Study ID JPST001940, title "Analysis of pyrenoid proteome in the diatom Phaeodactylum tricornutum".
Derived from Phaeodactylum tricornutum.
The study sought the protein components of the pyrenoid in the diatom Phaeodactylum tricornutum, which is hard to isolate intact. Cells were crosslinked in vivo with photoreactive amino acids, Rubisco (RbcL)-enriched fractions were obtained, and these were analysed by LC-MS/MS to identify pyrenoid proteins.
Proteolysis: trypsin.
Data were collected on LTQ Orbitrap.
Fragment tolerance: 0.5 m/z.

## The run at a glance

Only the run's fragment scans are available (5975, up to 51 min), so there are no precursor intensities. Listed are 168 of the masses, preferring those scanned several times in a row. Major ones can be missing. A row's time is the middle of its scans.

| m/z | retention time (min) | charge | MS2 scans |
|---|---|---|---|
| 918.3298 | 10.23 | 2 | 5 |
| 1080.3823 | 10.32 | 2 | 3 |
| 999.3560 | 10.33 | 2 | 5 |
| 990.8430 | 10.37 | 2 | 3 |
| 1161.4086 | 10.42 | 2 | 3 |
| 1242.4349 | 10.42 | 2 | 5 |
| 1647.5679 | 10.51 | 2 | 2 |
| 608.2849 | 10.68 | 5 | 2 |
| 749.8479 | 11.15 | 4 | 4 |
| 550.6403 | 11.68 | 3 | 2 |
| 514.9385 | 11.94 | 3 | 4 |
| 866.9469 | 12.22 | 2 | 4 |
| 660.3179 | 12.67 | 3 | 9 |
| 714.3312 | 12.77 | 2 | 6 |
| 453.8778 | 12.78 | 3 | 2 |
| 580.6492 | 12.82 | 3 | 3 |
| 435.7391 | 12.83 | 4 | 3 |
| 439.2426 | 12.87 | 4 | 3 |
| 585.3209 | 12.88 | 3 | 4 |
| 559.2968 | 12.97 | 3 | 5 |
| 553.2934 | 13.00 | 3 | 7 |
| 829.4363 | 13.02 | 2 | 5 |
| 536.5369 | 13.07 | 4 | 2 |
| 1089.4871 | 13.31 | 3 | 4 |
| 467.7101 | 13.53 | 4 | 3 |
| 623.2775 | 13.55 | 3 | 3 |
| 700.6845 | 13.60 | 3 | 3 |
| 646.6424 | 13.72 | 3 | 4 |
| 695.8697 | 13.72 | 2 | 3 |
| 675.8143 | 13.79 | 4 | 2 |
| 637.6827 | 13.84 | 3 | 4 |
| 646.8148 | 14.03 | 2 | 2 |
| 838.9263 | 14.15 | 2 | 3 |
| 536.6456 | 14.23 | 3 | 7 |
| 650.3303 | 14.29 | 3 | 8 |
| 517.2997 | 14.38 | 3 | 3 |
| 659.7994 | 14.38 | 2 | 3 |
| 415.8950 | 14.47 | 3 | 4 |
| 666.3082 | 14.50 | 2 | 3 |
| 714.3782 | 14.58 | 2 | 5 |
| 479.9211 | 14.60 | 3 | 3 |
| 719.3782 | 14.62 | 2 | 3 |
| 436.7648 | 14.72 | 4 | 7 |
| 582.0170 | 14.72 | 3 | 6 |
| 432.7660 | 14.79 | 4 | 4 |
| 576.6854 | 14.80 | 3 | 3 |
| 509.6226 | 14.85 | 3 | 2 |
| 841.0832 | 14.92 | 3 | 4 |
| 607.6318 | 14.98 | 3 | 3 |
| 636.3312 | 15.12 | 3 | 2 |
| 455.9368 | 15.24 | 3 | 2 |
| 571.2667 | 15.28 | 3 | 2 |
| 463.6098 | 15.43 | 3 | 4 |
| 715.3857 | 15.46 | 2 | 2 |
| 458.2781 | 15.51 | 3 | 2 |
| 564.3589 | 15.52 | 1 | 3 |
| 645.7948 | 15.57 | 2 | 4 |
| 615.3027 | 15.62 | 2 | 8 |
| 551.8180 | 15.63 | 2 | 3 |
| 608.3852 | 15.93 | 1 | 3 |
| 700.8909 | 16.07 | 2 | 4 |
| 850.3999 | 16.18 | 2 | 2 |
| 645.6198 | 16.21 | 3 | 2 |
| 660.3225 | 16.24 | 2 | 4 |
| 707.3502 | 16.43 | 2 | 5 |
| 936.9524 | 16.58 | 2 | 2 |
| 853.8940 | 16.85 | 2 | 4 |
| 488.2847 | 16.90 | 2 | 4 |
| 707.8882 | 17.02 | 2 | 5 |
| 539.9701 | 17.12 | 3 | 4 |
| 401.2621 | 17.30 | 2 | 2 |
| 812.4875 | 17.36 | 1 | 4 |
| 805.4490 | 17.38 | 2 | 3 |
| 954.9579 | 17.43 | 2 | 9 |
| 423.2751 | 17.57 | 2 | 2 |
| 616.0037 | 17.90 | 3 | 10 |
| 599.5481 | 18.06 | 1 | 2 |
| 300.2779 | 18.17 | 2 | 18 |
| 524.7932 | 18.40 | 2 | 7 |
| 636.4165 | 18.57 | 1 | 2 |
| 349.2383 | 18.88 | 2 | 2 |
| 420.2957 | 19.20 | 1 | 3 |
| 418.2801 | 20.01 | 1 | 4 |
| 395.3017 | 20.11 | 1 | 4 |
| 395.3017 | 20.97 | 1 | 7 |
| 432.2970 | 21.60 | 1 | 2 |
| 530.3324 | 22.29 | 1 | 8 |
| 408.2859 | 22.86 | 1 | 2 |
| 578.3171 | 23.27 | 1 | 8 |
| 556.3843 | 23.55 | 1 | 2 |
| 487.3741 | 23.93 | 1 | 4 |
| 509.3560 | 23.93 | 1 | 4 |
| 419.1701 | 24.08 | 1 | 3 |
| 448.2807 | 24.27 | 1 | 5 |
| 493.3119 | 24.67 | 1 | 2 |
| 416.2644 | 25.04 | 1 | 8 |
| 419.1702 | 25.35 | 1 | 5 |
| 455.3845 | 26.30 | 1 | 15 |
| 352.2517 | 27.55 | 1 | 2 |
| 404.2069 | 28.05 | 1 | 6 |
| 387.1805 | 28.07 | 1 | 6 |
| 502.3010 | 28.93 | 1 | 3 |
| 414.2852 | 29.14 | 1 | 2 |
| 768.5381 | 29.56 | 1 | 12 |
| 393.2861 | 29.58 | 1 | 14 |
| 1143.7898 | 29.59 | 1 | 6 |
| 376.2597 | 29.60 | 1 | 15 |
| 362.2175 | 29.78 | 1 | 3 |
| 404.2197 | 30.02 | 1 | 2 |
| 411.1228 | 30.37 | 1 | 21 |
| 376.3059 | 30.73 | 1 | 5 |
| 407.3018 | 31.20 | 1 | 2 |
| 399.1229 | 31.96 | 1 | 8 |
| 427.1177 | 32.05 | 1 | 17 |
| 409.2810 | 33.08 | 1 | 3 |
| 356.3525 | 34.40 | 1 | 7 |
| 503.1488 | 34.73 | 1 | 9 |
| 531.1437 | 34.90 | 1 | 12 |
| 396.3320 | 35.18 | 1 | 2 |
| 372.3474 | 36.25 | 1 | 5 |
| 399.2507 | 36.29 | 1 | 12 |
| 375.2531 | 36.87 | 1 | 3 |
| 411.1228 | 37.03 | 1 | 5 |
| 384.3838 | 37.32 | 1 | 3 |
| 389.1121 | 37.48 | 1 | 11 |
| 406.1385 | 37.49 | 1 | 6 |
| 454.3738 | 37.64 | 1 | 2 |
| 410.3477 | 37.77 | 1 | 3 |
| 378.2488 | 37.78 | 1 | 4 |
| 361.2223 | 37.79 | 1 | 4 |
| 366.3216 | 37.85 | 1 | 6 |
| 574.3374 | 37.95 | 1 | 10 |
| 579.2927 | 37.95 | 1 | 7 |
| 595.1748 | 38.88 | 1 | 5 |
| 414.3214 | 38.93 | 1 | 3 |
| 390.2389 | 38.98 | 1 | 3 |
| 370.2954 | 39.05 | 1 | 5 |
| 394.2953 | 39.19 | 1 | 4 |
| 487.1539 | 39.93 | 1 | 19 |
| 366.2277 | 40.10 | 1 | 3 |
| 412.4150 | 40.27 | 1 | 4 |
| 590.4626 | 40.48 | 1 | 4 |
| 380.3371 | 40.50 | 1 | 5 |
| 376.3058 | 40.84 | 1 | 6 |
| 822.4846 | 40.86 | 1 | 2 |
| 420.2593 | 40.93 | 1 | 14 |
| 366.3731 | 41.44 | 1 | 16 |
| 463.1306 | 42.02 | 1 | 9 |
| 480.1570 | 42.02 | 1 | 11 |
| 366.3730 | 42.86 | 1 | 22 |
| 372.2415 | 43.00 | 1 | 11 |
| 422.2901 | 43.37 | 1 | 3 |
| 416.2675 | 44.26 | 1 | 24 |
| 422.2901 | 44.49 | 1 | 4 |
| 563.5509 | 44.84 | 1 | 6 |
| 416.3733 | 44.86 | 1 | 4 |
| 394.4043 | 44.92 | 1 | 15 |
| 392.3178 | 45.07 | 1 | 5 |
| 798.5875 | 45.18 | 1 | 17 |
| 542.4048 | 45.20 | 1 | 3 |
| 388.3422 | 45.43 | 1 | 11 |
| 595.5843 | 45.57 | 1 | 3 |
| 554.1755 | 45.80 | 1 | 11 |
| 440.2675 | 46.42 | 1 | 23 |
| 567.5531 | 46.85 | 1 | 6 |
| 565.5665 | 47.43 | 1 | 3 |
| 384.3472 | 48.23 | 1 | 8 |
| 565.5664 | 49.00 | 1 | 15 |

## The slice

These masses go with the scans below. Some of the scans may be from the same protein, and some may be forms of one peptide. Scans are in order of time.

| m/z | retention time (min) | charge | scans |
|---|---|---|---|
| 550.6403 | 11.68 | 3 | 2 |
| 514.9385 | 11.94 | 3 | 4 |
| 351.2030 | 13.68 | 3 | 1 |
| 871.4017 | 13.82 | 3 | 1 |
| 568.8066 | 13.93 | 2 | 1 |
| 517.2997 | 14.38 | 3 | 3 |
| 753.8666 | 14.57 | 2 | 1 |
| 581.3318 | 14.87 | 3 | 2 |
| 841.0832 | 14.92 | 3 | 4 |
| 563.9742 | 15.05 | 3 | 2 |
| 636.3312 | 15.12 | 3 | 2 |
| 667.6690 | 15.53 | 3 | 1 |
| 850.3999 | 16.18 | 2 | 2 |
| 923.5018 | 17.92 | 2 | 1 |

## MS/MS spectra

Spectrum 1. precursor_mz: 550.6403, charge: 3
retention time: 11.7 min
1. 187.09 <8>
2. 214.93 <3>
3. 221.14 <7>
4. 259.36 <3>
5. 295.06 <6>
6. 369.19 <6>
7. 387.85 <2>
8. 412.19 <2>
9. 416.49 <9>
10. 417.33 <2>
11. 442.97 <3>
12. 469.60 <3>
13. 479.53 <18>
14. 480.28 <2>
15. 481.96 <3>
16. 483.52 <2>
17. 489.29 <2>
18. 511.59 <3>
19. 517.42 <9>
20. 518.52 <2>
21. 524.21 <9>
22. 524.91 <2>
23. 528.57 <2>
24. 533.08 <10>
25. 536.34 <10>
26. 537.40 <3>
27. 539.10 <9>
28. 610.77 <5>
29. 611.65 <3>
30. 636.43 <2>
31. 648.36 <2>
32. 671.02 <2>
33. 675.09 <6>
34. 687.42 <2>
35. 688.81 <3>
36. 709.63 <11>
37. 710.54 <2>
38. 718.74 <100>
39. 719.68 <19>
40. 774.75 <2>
Putative IDs:
1. TLSEKETSSGLTLKR (99%)
Fragment assignments:
1. 187.09 <8> (?)
2. 214.93 <3> (?)
3. 221.14 <7> (?)
4. 259.36 <3> (?)
5. 295.06 <6> (?)
6. 369.19 <6> (?)
7. 387.85 <2> (?)
8. 412.19 <2> (?)
9. 416.49 <9> (y3+)
10. 417.33 <2> (y3+ M+1)
11. 442.97 <3> (?)
12. 469.60 <3> (?)
13. 479.53 <18> (y13+++)
14. 480.28 <2> (?)
15. 481.96 <3> (y9++)
16. 483.52 <2> (?)
17. 489.29 <2> (?)
18. 511.59 <3> (?)
19. 517.42 <9> (y4+)
20. 518.52 <2> (y4+ M+1)
21. 524.21 <9> (?)
22. 524.91 <2> (?)
23. 528.57 <2> (?)
24. 533.08 <10> (?)
25. 536.34 <10> (?)
26. 537.40 <3> (?)
27. 539.10 <9> (?)
28. 610.77 <5> (?)
29. 611.65 <3> (?)
30. 636.43 <2> (?)
31. 648.36 <2> (?)
32. 671.02 <2> (?)
33. 675.09 <6> (?)
34. 687.42 <2> (y6+)
35. 688.81 <3> (?)
36. 709.63 <11> (y13-H2O++)
37. 710.54 <2> (?)
38. 718.74 <100> (y13++)
39. 719.68 <19> (?)
40. 774.75 <2> (?)

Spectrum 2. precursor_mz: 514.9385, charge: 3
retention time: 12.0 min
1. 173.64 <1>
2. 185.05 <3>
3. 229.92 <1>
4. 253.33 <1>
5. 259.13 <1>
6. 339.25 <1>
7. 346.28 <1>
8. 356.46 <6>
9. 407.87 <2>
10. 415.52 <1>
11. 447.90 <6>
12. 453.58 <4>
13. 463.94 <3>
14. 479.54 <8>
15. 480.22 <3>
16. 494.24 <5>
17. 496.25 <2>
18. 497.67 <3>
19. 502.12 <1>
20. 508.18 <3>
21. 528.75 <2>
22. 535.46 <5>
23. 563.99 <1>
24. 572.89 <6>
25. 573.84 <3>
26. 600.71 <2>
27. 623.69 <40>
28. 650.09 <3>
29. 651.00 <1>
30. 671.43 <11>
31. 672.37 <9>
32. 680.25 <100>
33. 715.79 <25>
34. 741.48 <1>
Putative IDs:
1. IAITEGPQEEEKKA (99%)
Fragment assignments:
1. 173.64 <1> (?)
2. 185.05 <3> (b2+)
3. 229.92 <1> (?)
4. 253.33 <1> (?)
5. 259.13 <1> (?)
6. 339.25 <1> (?)
7. 346.28 <1> (?)
8. 356.46 <6> (?)
9. 407.87 <2> (?)
10. 415.52 <1> (?)
11. 447.90 <6> (?)
12. 453.58 <4> (?)
13. 463.94 <3> (?)
14. 479.54 <8> (y8++ or b13-H2O+++)
15. 480.22 <3> (?)
16. 494.24 <5> (?)
17. 496.25 <2> (?)
18. 497.67 <3> (?)
19. 502.12 <1> (?)
20. 508.18 <3> (y9++)
21. 528.75 <2> (?)
22. 535.46 <5> (?)
23. 563.99 <1> (?)
24. 572.89 <6> (y10++)
25. 573.84 <3> (?)
26. 600.71 <2> (?)
27. 623.69 <40> (y11++)
28. 650.09 <3> (?)
29. 651.00 <1> (?)
30. 671.43 <11> (?)
31. 672.37 <9> (?)
32. 680.25 <100> (y12++)
33. 715.79 <25> (y13++)
34. 741.48 <1> (?)

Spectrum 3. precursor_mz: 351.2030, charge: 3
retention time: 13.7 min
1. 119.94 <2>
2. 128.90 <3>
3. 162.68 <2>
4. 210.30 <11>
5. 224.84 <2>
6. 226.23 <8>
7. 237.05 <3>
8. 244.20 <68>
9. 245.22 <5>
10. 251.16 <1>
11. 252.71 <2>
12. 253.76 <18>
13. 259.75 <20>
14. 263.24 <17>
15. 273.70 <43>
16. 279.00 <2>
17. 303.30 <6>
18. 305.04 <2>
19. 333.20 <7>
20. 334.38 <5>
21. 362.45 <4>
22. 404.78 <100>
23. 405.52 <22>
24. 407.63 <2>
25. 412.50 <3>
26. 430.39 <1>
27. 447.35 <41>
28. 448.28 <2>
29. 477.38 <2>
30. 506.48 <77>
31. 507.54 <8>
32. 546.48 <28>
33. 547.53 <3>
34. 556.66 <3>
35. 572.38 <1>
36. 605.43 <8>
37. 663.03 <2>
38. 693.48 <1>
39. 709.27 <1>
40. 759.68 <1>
Putative IDs:
1. VHPIVFDPK (95%)
Fragment assignments:
1. 119.94 <2> (?)
2. 128.90 <3> (?)
3. 162.68 <2> (?)
4. 210.30 <11> (?)
5. 224.84 <2> (?)
6. 226.23 <8> (y2-H2O+)
7. 237.05 <3> (b2+)
8. 244.20 <68> (y2+)
9. 245.22 <5> (?)
10. 251.16 <1> (?)
11. 252.71 <2> (?)
12. 253.76 <18> (y4++)
13. 259.75 <20> (?)
14. 263.24 <17> (?)
15. 273.70 <43> (b5++)
16. 279.00 <2> (?)
17. 303.30 <6> (y5++)
18. 305.04 <2> (?)
19. 333.20 <7> (?)
20. 334.38 <5> (?)
21. 362.45 <4> (?)
22. 404.78 <100> (b7++)
23. 405.52 <22> (?)
24. 407.63 <2> (?)
25. 412.50 <3> (?)
26. 430.39 <1> (?)
27. 447.35 <41> (b4+)
28. 448.28 <2> (b4+ M+1)
29. 477.38 <2> (?)
30. 506.48 <77> (y4+)
31. 507.54 <8> (y4+ M+1)
32. 546.48 <28> (b5+)
33. 547.53 <3> (b5+ M+1)
34. 556.66 <3> (?)
35. 572.38 <1> (?)
36. 605.43 <8> (y5+)
37. 663.03 <2> (?)
38. 693.48 <1> (b6+)
39. 709.27 <1> (?)
40. 759.68 <1> (?)

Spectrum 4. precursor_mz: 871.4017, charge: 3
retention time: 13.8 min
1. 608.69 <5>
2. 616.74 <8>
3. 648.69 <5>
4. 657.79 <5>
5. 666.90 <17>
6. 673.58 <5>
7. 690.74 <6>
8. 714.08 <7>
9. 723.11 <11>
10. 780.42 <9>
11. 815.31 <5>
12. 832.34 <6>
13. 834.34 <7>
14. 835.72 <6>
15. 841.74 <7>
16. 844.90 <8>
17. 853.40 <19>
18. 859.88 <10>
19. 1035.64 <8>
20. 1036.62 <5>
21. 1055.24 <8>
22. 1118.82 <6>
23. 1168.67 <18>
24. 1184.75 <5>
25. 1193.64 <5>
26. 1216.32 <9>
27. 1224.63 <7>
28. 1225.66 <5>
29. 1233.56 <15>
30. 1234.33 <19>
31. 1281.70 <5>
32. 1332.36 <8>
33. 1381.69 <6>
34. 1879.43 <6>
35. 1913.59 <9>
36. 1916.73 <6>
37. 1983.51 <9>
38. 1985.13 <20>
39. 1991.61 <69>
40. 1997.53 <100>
Putative IDs:
1. M(ox)NLEENDRDVVINYSNDNTNVK (90%)
Fragment assignments:
1. 608.69 <5> (?)
2. 616.74 <8> (b10++ or y16-H2O+++)
3. 648.69 <5> (?)
4. 657.79 <5> (?)
5. 666.90 <17> (?)
6. 673.58 <5> (?)
7. 690.74 <6> (y12++)
8. 714.08 <7> (b12-H2O++)
9. 723.11 <11> (b12++)
10. 780.42 <9> (?)
11. 815.31 <5> (?)
12. 832.34 <6> (?)
13. 834.34 <7> (a7+)
14. 835.72 <6> (?)
15. 841.74 <7> (?)
16. 844.90 <8> (?)
17. 853.40 <19> (?)
18. 859.88 <10> (?)
19. 1035.64 <8> (?)
20. 1036.62 <5> (?)
21. 1055.24 <8> (y18++)
22. 1118.82 <6> (?)
23. 1168.67 <18> (y10+)
24. 1184.75 <5> (?)
25. 1193.64 <5> (?)
26. 1216.32 <9> (?)
27. 1224.63 <7> (?)
28. 1225.66 <5> (?)
29. 1233.56 <15> (b21++ or y21++)
30. 1234.33 <19> (?)
31. 1281.70 <5> (y11+)
32. 1332.36 <8> (?)
33. 1381.69 <6> (?)
34. 1879.43 <6> (?)
35. 1913.59 <9> (?)
36. 1916.73 <6> (?)
37. 1983.51 <9> (?)
38. 1985.13 <20> (?)
39. 1991.61 <69> (?)
40. 1997.53 <100> (?)

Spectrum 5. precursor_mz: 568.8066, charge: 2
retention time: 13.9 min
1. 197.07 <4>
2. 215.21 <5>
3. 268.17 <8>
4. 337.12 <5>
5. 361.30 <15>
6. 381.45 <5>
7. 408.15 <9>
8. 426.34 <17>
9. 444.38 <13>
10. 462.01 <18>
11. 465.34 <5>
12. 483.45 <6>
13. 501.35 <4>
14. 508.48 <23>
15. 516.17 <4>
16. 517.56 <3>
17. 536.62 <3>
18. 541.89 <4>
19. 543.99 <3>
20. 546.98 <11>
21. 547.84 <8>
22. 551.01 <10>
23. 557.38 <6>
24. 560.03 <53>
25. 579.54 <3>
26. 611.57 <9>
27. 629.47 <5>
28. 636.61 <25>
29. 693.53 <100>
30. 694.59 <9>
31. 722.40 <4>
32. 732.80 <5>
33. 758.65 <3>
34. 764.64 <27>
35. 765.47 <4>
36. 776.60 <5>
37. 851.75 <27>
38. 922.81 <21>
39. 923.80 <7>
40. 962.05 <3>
Putative IDs:
1. LTASAGGAFSVR (99%)
Fragment assignments:
1. 197.07 <4> (?)
2. 215.21 <5> (b2+)
3. 268.17 <8> (?)
4. 337.12 <5> (?)
5. 361.30 <15> (y3+)
6. 381.45 <5> (?)
7. 408.15 <9> (?)
8. 426.34 <17> (b5-H2O+ or y9++)
9. 444.38 <13> (b5+)
10. 462.01 <18> (y10++)
11. 465.34 <5> (?)
12. 483.45 <6> (b6-H2O+)
13. 501.35 <4> (b6+)
14. 508.48 <23> (y4+)
15. 516.17 <4> (?)
16. 517.56 <3> (?)
17. 536.62 <3> (?)
18. 541.89 <4> (?)
19. 543.99 <3> (?)
20. 546.98 <11> (?)
21. 547.84 <8> (?)
22. 551.01 <10> (?)
23. 557.38 <6> (?)
24. 560.03 <53> (precursor-H2O++)
25. 579.54 <3> (y5+)
26. 611.57 <9> (b8-H2O+)
27. 629.47 <5> (b8+)
28. 636.61 <25> (y6+)
29. 693.53 <100> (y7+)
30. 694.59 <9> (y7+ M+1)
31. 722.40 <4> (?)
32. 732.80 <5> (?)
33. 758.65 <3> (b9-H2O+)
34. 764.64 <27> (y8+)
35. 765.47 <4> (y8+ M+1)
36. 776.60 <5> (b9+)
37. 851.75 <27> (y9+)
38. 922.81 <21> (y10+)
39. 923.80 <7> (y10+ M+1)
40. 962.05 <3> (?)

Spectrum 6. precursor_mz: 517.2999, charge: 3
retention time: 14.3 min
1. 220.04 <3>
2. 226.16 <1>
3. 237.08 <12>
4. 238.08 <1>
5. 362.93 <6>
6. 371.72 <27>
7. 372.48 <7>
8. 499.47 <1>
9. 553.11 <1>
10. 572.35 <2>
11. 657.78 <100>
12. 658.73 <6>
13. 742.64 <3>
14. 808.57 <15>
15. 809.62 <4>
Putative IDs:
1. VHPIVFDPKTGAIR (60%)
Fragment assignments:
1. 220.04 <3> (?)
2. 226.16 <1> (?)
3. 237.08 <12> (b2+)
4. 238.08 <1> (?)
5. 362.93 <6> (?)
6. 371.72 <27> (y7++)
7. 372.48 <7> (?)
8. 499.47 <1> (?)
9. 553.11 <1> (?)
10. 572.35 <2> (?)
11. 657.78 <100> (y12++)
12. 658.73 <6> (?)
13. 742.64 <3> (y7+)
14. 808.57 <15> (b7+)
15. 809.62 <4> (b7+ M+1)

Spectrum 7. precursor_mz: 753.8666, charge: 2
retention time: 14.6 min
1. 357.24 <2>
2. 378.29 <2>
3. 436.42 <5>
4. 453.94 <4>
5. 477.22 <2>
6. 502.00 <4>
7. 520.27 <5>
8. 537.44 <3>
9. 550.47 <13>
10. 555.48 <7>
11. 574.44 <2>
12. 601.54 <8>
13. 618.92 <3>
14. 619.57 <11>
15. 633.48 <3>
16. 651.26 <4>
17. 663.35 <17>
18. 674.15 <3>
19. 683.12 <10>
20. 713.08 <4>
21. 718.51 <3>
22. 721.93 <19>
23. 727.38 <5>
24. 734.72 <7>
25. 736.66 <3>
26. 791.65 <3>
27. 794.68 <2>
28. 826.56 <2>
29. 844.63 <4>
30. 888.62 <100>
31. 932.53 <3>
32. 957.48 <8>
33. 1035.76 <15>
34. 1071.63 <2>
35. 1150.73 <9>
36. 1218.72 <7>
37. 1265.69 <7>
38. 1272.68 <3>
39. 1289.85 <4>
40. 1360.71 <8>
Putative IDs:
1. AAVDDM(ox)PGAINFAAK (99%)
Fragment assignments:
1. 357.24 <2> (b4+)
2. 378.29 <2> (?)
3. 436.42 <5> (y4+)
4. 453.94 <4> (?)
5. 477.22 <2> (?)
6. 502.00 <4> (?)
7. 520.27 <5> (?)
8. 537.44 <3> (?)
9. 550.47 <13> (y5+)
10. 555.48 <7> (?)
11. 574.44 <2> (?)
12. 601.54 <8> (b6-H2O+)
13. 618.92 <3> (?)
14. 619.57 <11> (b6+)
15. 633.48 <3> (y12++)
16. 651.26 <4> (?)
17. 663.35 <17> (y6+)
18. 674.15 <3> (?)
19. 683.12 <10> (y13++)
20. 713.08 <4> (?)
21. 718.51 <3> (y14++)
22. 721.93 <19> (?)
23. 727.38 <5> (?)
24. 734.72 <7> (y7+)
25. 736.66 <3> (?)
26. 791.65 <3> (y8+)
27. 794.68 <2> (?)
28. 826.56 <2> (b9-H2O+)
29. 844.63 <4> (b9+)
30. 888.62 <100> (y9+)
31. 932.53 <3> (?)
32. 957.48 <8> (b10+)
33. 1035.76 <15> (y10+)
34. 1071.63 <2> (b11+)
35. 1150.73 <9> (y11+)
36. 1218.72 <7> (b12+)
37. 1265.69 <7> (y12+)
38. 1272.68 <3> (b13-NH3+)
39. 1289.85 <4> (b13+)
40. 1360.71 <8> (b14+)

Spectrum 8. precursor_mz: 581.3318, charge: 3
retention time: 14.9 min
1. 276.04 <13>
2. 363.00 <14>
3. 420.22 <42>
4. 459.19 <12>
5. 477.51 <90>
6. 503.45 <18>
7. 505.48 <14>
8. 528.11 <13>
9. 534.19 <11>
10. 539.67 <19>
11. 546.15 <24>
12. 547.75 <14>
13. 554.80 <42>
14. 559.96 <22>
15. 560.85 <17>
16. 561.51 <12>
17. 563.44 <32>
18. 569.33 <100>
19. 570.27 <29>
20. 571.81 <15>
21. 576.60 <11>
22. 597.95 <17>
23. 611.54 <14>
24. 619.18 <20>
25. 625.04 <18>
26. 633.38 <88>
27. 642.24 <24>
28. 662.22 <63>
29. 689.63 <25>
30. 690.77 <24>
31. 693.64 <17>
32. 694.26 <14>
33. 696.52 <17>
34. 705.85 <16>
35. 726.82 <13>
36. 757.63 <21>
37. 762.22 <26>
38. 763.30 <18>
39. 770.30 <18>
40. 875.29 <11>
Putative IDs:
1. IAKGQVDEIVLVGGSTR (90%)
Fragment assignments:
1. 276.04 <13> (?)
2. 363.00 <14> (?)
3. 420.22 <42> (y4+)
4. 459.19 <12> (?)
5. 477.51 <90> (y5+)
6. 503.45 <18> (?)
7. 505.48 <14> (?)
8. 528.11 <13> (?)
9. 534.19 <11> (?)
10. 539.67 <19> (?)
11. 546.15 <24> (?)
12. 547.75 <14> (?)
13. 554.80 <42> (?)
14. 559.96 <22> (?)
15. 560.85 <17> (?)
16. 561.51 <12> (?)
17. 563.44 <32> (?)
18. 569.33 <100> (?)
19. 570.27 <29> (?)
20. 571.81 <15> (?)
21. 576.60 <11> (y6+)
22. 597.95 <17> (?)
23. 611.54 <14> (?)
24. 619.18 <20> (?)
25. 625.04 <18> (?)
26. 633.38 <88> (b12++)
27. 642.24 <24> (?)
28. 662.22 <63> (b13++)
29. 689.63 <25> (y7+)
30. 690.77 <24> (?)
31. 693.64 <17> (?)
32. 694.26 <14> (?)
33. 696.52 <17> (?)
34. 705.85 <16> (?)
35. 726.82 <13> (?)
36. 757.63 <21> (?)
37. 762.22 <26> (?)
38. 763.30 <18> (?)
39. 770.30 <18> (?)
40. 875.29 <11> (?)

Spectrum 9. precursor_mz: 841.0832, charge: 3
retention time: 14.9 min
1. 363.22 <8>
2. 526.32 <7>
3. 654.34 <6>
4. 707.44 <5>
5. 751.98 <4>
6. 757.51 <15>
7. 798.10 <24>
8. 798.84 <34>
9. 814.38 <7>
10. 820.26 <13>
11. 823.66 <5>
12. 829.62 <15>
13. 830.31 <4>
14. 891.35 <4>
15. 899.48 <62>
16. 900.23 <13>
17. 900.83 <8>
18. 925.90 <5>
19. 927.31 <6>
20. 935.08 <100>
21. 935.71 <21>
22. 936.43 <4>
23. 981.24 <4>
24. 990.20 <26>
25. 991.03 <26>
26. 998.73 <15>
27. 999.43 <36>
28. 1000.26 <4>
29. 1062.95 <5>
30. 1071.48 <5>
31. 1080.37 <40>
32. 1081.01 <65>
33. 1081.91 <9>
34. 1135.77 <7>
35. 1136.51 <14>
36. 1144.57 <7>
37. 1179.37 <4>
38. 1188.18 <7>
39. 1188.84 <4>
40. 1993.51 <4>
Putative IDs:
1. M(ox)SQYQADSPPSLALQQQIDRTK (90%)
Fragment assignments:
1. 363.22 <8> (b3+)
2. 526.32 <7> (b4+)
3. 654.34 <6> (b5+)
4. 707.44 <5> (b6-H2O+)
5. 751.98 <4> (?)
6. 757.51 <15> (y20-H2O+++ or y20-NH3+++)
7. 798.10 <24> (y14++)
8. 798.84 <34> (?)
9. 814.38 <7> (?)
10. 820.26 <13> (?)
11. 823.66 <5> (?)
12. 829.62 <15> (?)
13. 830.31 <4> (?)
14. 891.35 <4> (?)
15. 899.48 <62> (y16++)
16. 900.23 <13> (?)
17. 900.83 <8> (?)
18. 925.90 <5> (?)
19. 927.31 <6> (b8+)
20. 935.08 <100> (?)
21. 935.71 <21> (?)
22. 936.43 <4> (b17-H2O++)
23. 981.24 <4> (?)
24. 990.20 <26> (?)
25. 991.03 <26> (?)
26. 998.73 <15> (y18++)
27. 999.43 <36> (?)
28. 1000.26 <4> (?)
29. 1062.95 <5> (?)
30. 1071.48 <5> (?)
31. 1080.37 <40> (y19++)
32. 1081.01 <65> (?)
33. 1081.91 <9> (?)
34. 1135.77 <7> (?)
35. 1136.51 <14> (?)
36. 1144.57 <7> (y20++)
37. 1179.37 <4> (?)
38. 1188.18 <7> (?)
39. 1188.84 <4> (?)
40. 1993.51 <4> (?)

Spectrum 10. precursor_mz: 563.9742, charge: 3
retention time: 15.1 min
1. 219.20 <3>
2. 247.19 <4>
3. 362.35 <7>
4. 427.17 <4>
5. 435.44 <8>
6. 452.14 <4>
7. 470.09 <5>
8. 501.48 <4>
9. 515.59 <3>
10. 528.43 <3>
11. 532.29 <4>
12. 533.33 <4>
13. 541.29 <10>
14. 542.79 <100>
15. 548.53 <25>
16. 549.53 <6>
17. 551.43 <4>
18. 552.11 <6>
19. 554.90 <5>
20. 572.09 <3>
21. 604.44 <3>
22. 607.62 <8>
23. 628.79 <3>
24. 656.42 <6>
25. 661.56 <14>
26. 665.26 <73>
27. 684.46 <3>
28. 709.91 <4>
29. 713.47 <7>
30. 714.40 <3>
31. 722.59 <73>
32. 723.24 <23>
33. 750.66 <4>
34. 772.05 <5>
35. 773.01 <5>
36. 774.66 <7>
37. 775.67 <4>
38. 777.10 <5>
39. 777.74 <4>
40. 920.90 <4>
Putative IDs:
1. M(ox)VDPLTDKIIISNSK (99%)
Fragment assignments:
1. 219.20 <3> (a2+)
2. 247.19 <4> (b2+)
3. 362.35 <7> (b3+)
4. 427.17 <4> (?)
5. 435.44 <8> (y4+)
6. 452.14 <4> (y8++)
7. 470.09 <5> (?)
8. 501.48 <4> (?)
9. 515.59 <3> (b9++)
10. 528.43 <3> (?)
11. 532.29 <4> (?)
12. 533.33 <4> (?)
13. 541.29 <10> (?)
14. 542.79 <100> (?)
15. 548.53 <25> (y5+)
16. 549.53 <6> (y5+ M+1)
17. 551.43 <4> (?)
18. 552.11 <6> (?)
19. 554.90 <5> (?)
20. 572.09 <3> (b10++)
21. 604.44 <3> (?)
22. 607.62 <8> (?)
23. 628.79 <3> (?)
24. 656.42 <6> (?)
25. 661.56 <14> (y6+)
26. 665.26 <73> (y12++)
27. 684.46 <3> (?)
28. 709.91 <4> (?)
29. 713.47 <7> (?)
30. 714.40 <3> (?)
31. 722.59 <73> (y13++)
32. 723.24 <23> (?)
33. 750.66 <4> (?)
34. 772.05 <5> (?)
35. 773.01 <5> (?)
36. 774.66 <7> (y7+)
37. 775.67 <4> (y7+ M+1)
38. 777.10 <5> (?)
39. 777.74 <4> (?)
40. 920.90 <4> (?)

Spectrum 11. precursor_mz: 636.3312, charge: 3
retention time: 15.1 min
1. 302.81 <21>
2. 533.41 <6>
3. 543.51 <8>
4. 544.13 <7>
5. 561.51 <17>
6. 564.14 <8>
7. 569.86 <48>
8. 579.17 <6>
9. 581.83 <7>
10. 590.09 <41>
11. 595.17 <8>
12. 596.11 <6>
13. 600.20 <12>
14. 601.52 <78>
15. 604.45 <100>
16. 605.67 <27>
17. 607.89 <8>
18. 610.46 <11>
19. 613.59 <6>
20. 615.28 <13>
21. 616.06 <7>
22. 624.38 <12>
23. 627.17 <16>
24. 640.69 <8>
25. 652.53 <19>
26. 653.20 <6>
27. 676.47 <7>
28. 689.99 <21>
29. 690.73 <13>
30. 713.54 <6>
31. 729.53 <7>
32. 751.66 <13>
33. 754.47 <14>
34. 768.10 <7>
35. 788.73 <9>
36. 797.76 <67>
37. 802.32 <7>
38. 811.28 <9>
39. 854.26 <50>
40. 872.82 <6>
Putative IDs:
1. SIISQVTGGKNAM(ox)PAFGGR (99%)
Fragment assignments:
1. 302.81 <21> (y6++)
2. 533.41 <6> (?)
3. 543.51 <8> (b11++)
4. 544.13 <7> (?)
5. 561.51 <17> (y11++)
6. 564.14 <8> (?)
7. 569.86 <48> (y17+++ or b12-H2O++)
8. 579.17 <6> (?)
9. 581.83 <7> (?)
10. 590.09 <41> (y12++)
11. 595.17 <8> (?)
12. 596.11 <6> (?)
13. 600.20 <12> (?)
14. 601.52 <78> (?)
15. 604.45 <100> (y6+)
16. 605.67 <27> (?)
17. 607.89 <8> (?)
18. 610.46 <11> (b6-H2O+)
19. 613.59 <6> (?)
20. 615.28 <13> (?)
21. 616.06 <7> (?)
22. 624.38 <12> (?)
23. 627.17 <16> (?)
24. 640.69 <8> (?)
25. 652.53 <19> (b13++)
26. 653.20 <6> (?)
27. 676.47 <7> (?)
28. 689.99 <21> (y14++)
29. 690.73 <13> (?)
30. 713.54 <6> (?)
31. 729.53 <7> (b7+)
32. 751.66 <13> (?)
33. 754.47 <14> (?)
34. 768.10 <7> (?)
35. 788.73 <9> (?)
36. 797.76 <67> (y16++)
37. 802.32 <7> (?)
38. 811.28 <9> (?)
39. 854.26 <50> (y17++)
40. 872.82 <6> (?)

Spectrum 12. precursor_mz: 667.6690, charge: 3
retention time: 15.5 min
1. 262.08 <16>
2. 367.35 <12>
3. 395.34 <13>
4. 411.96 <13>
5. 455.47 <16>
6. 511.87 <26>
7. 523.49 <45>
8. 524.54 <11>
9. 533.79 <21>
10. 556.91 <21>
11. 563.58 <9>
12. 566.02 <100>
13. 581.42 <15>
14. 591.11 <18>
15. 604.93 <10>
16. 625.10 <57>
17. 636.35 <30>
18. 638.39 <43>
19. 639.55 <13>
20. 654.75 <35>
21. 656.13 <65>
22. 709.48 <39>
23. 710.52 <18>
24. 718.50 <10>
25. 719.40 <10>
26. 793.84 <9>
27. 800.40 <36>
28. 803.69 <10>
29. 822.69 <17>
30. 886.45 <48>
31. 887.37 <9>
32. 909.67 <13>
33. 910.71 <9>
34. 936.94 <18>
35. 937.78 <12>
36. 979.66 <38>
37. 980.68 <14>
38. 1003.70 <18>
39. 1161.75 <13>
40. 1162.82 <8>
Putative IDs:
1. (ac)-STGDYKVADISLADYGRK (99%)
Fragment assignments:
1. 262.08 <16> (?)
2. 367.35 <12> (?)
3. 395.34 <13> (?)
4. 411.96 <13> (y7++)
5. 455.47 <16> (y8++)
6. 511.87 <26> (y9++)
7. 523.49 <45> (y4+)
8. 524.54 <11> (y4+ M+1)
9. 533.79 <21> (y14+++)
10. 556.91 <21> (?)
11. 563.58 <9> (?)
12. 566.02 <100> (?)
13. 581.42 <15> (b11-H2O++)
14. 591.11 <18> (?)
15. 604.93 <10> (y11++)
16. 625.10 <57> (y17+++)
17. 636.35 <30> (?)
18. 638.39 <43> (y5+)
19. 639.55 <13> (y5+ M+1)
20. 654.75 <35> (y12++)
21. 656.13 <65> (?)
22. 709.48 <39> (y6+)
23. 710.52 <18> (y6+ M+1)
24. 718.50 <10> (y13++)
25. 719.40 <10> (?)
26. 793.84 <9> (?)
27. 800.40 <36> (y14++)
28. 803.69 <10> (?)
29. 822.69 <17> (y7+)
30. 886.45 <48> (y16++)
31. 887.37 <9> (?)
32. 909.67 <13> (y8+)
33. 910.71 <9> (y8+ M+1)
34. 936.94 <18> (y17++)
35. 937.78 <12> (?)
36. 979.66 <38> (b9+)
37. 980.68 <14> (b9+ M+1)
38. 1003.70 <18> (?)
39. 1161.75 <13> (b11-H2O+)
40. 1162.82 <8> (b11-H2O+ M+1)

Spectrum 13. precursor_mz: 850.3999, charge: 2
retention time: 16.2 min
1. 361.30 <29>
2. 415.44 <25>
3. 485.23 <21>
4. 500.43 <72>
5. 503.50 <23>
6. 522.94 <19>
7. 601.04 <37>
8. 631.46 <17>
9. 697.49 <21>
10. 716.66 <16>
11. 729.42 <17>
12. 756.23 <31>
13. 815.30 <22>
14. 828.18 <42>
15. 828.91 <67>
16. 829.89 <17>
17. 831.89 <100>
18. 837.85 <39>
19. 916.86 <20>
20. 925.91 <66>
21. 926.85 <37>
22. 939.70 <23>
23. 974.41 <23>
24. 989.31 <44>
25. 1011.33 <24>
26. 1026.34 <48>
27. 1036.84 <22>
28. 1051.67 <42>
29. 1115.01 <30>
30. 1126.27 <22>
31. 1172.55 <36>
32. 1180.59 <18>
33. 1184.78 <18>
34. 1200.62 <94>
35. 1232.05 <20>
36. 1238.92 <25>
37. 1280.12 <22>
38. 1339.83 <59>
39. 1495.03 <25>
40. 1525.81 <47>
Putative IDs:
1. AIEDAPEDNELAAWR (90%)
Fragment assignments:
1. 361.30 <29> (y2+)
2. 415.44 <25> (y3-NH3+)
3. 485.23 <21> (y4-H2O+)
4. 500.43 <72> (b5+)
5. 503.50 <23> (y4+)
6. 522.94 <19> (?)
7. 601.04 <37> (y10++)
8. 631.46 <17> (?)
9. 697.49 <21> (?)
10. 716.66 <16> (?)
11. 729.42 <17> (?)
12. 756.23 <31> (?)
13. 815.30 <22> (y14++)
14. 828.18 <42> (?)
15. 828.91 <67> (?)
16. 829.89 <17> (?)
17. 831.89 <100> (?)
18. 837.85 <39> (?)
19. 916.86 <20> (?)
20. 925.91 <66> (?)
21. 926.85 <37> (?)
22. 939.70 <23> (?)
23. 974.41 <23> (y8+)
24. 989.31 <44> (?)
25. 1011.33 <24> (?)
26. 1026.34 <48> (?)
27. 1036.84 <22> (?)
28. 1051.67 <42> (?)
29. 1115.01 <30> (?)
30. 1126.27 <22> (?)
31. 1172.55 <36> (?)
32. 1180.59 <18> (b11-NH3+)
33. 1184.78 <18> (?)
34. 1200.62 <94> (y10+)
35. 1232.05 <20> (?)
36. 1238.92 <25> (?)
37. 1280.12 <22> (?)
38. 1339.83 <59> (b13+)
39. 1495.03 <25> (?)
40. 1525.81 <47> (b14+)

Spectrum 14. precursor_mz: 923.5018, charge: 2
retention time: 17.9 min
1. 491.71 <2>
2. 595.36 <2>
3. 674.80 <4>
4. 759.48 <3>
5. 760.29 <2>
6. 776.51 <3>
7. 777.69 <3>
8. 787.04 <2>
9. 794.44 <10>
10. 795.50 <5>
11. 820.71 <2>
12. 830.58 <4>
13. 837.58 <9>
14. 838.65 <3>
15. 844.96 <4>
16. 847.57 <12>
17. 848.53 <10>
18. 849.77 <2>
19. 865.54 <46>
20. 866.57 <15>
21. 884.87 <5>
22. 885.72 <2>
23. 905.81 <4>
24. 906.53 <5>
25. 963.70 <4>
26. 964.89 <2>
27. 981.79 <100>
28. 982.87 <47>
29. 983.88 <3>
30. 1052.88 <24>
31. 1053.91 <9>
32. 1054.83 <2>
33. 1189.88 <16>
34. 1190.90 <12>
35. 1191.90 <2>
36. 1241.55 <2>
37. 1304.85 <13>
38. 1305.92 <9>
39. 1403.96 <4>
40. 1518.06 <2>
Putative IDs:
1. ASVANVDHAPPLSIWLR (99%)
Fragment assignments:
1. 491.71 <2> (?)
2. 595.36 <2> (?)
3. 674.80 <4> (y5+)
4. 759.48 <3> (?)
5. 760.29 <2> (?)
6. 776.51 <3> (b8-H2O+)
7. 777.69 <3> (b8-NH3+)
8. 787.04 <2> (?)
9. 794.44 <10> (b8+)
10. 795.50 <5> (b8+ M+1)
11. 820.71 <2> (?)
12. 830.58 <4> (?)
13. 837.58 <9> (a9+)
14. 838.65 <3> (?)
15. 844.96 <4> (y15++)
16. 847.57 <12> (b9-H2O+)
17. 848.53 <10> (?)
18. 849.77 <2> (?)
19. 865.54 <46> (b9+)
20. 866.57 <15> (b9+ M+1)
21. 884.87 <5> (y7+)
22. 885.72 <2> (y7+ M+1)
23. 905.81 <4> (?)
24. 906.53 <5> (?)
25. 963.70 <4> (y8-H2O+)
26. 964.89 <2> (?)
27. 981.79 <100> (y8+)
28. 982.87 <47> (y8+ M+1)
29. 983.88 <3> (?)
30. 1052.88 <24> (y9+)
31. 1053.91 <9> (y9+ M+1)
32. 1054.83 <2> (?)
33. 1189.88 <16> (y10+)
34. 1190.90 <12> (y10+ M+1)
35. 1191.90 <2> (?)
36. 1241.55 <2> (?)
37. 1304.85 <13> (y11+)
38. 1305.92 <9> (y11+ M+1)
39. 1403.96 <4> (y12+)
40. 1518.06 <2> (y13+)

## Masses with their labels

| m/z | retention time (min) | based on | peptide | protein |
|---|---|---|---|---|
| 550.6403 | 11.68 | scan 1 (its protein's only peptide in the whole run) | TLSEKETSSGLTLKR | Uncharacterized protein (A0A8J9SCQ9) (rests on one peptide) |
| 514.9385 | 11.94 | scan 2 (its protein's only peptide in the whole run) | IAITEGPQEEEKKA | SHSP domain-containing protein (A0A8J9X3Q3) (rests on one peptide) |
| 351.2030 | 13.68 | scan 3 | VHPIVFDPK | Carbonic anhydrase (Q945G8) |
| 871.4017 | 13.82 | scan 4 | M(ox)NLEENDRDVVINYSNDNTNVK | Gfo/Idh/MocA-like oxidoreductase N-terminal domain-containing protein (B7GA38) |
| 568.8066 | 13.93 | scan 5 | LTASAGGAFSVR | Gfo/Idh/MocA-like oxidoreductase N-terminal domain-containing protein (B7GA38) |
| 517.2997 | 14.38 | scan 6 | VHPIVFDPKTGAIR (uncertain) | Carbonic anhydrase (Q945G8), if the peptide is right |
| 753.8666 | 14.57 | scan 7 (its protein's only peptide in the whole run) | AAVDDM(ox)PGAINFAAK | Lhcr14 (rests on one peptide) |
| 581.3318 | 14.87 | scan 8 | IAKGQVDEIVLVGGSTR | HSP70A |
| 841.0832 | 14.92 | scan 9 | M(ox)SQYQADSPPSLALQQQIDRTK | psaF |
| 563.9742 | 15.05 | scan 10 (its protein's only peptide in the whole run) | M(ox)VDPLTDKIIISNSK | Uncharacterized protein (B7G4H1) (rests on one peptide) |
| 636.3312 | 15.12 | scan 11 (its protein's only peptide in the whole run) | SIISQVTGGKNAM(ox)PAFGGR | pet J (rests on one peptide) |
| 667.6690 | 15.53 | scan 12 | (ac)-STGDYKVADISLADYGRK | Adenosylhomocysteinase (B7FT14) |
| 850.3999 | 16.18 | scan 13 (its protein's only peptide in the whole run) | AIEDAPEDNELAAWR | Alternative oxidase (A0A8J9S0E9) (rests on one peptide) |
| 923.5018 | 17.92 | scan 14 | ASVANVDHAPPLSIWLR | Carbonic anhydrase (Q945G8) |

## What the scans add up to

- Scans 3 and 14: 2 peptides of Carbonic anhydrase (CA, Q945G8). These scans cover residues 161-177 and 240-248 of its 282 residues. Scan 6 may belong here too.
- Scans 4 and 5: 2 peptides of Gfo/Idh/MocA-like oxidoreductase N-terminal domain-containing protein (PHATRDRAFT_49287, B7GA38). These scans cover residues 119-130 and 151-172 of its 1167 residues.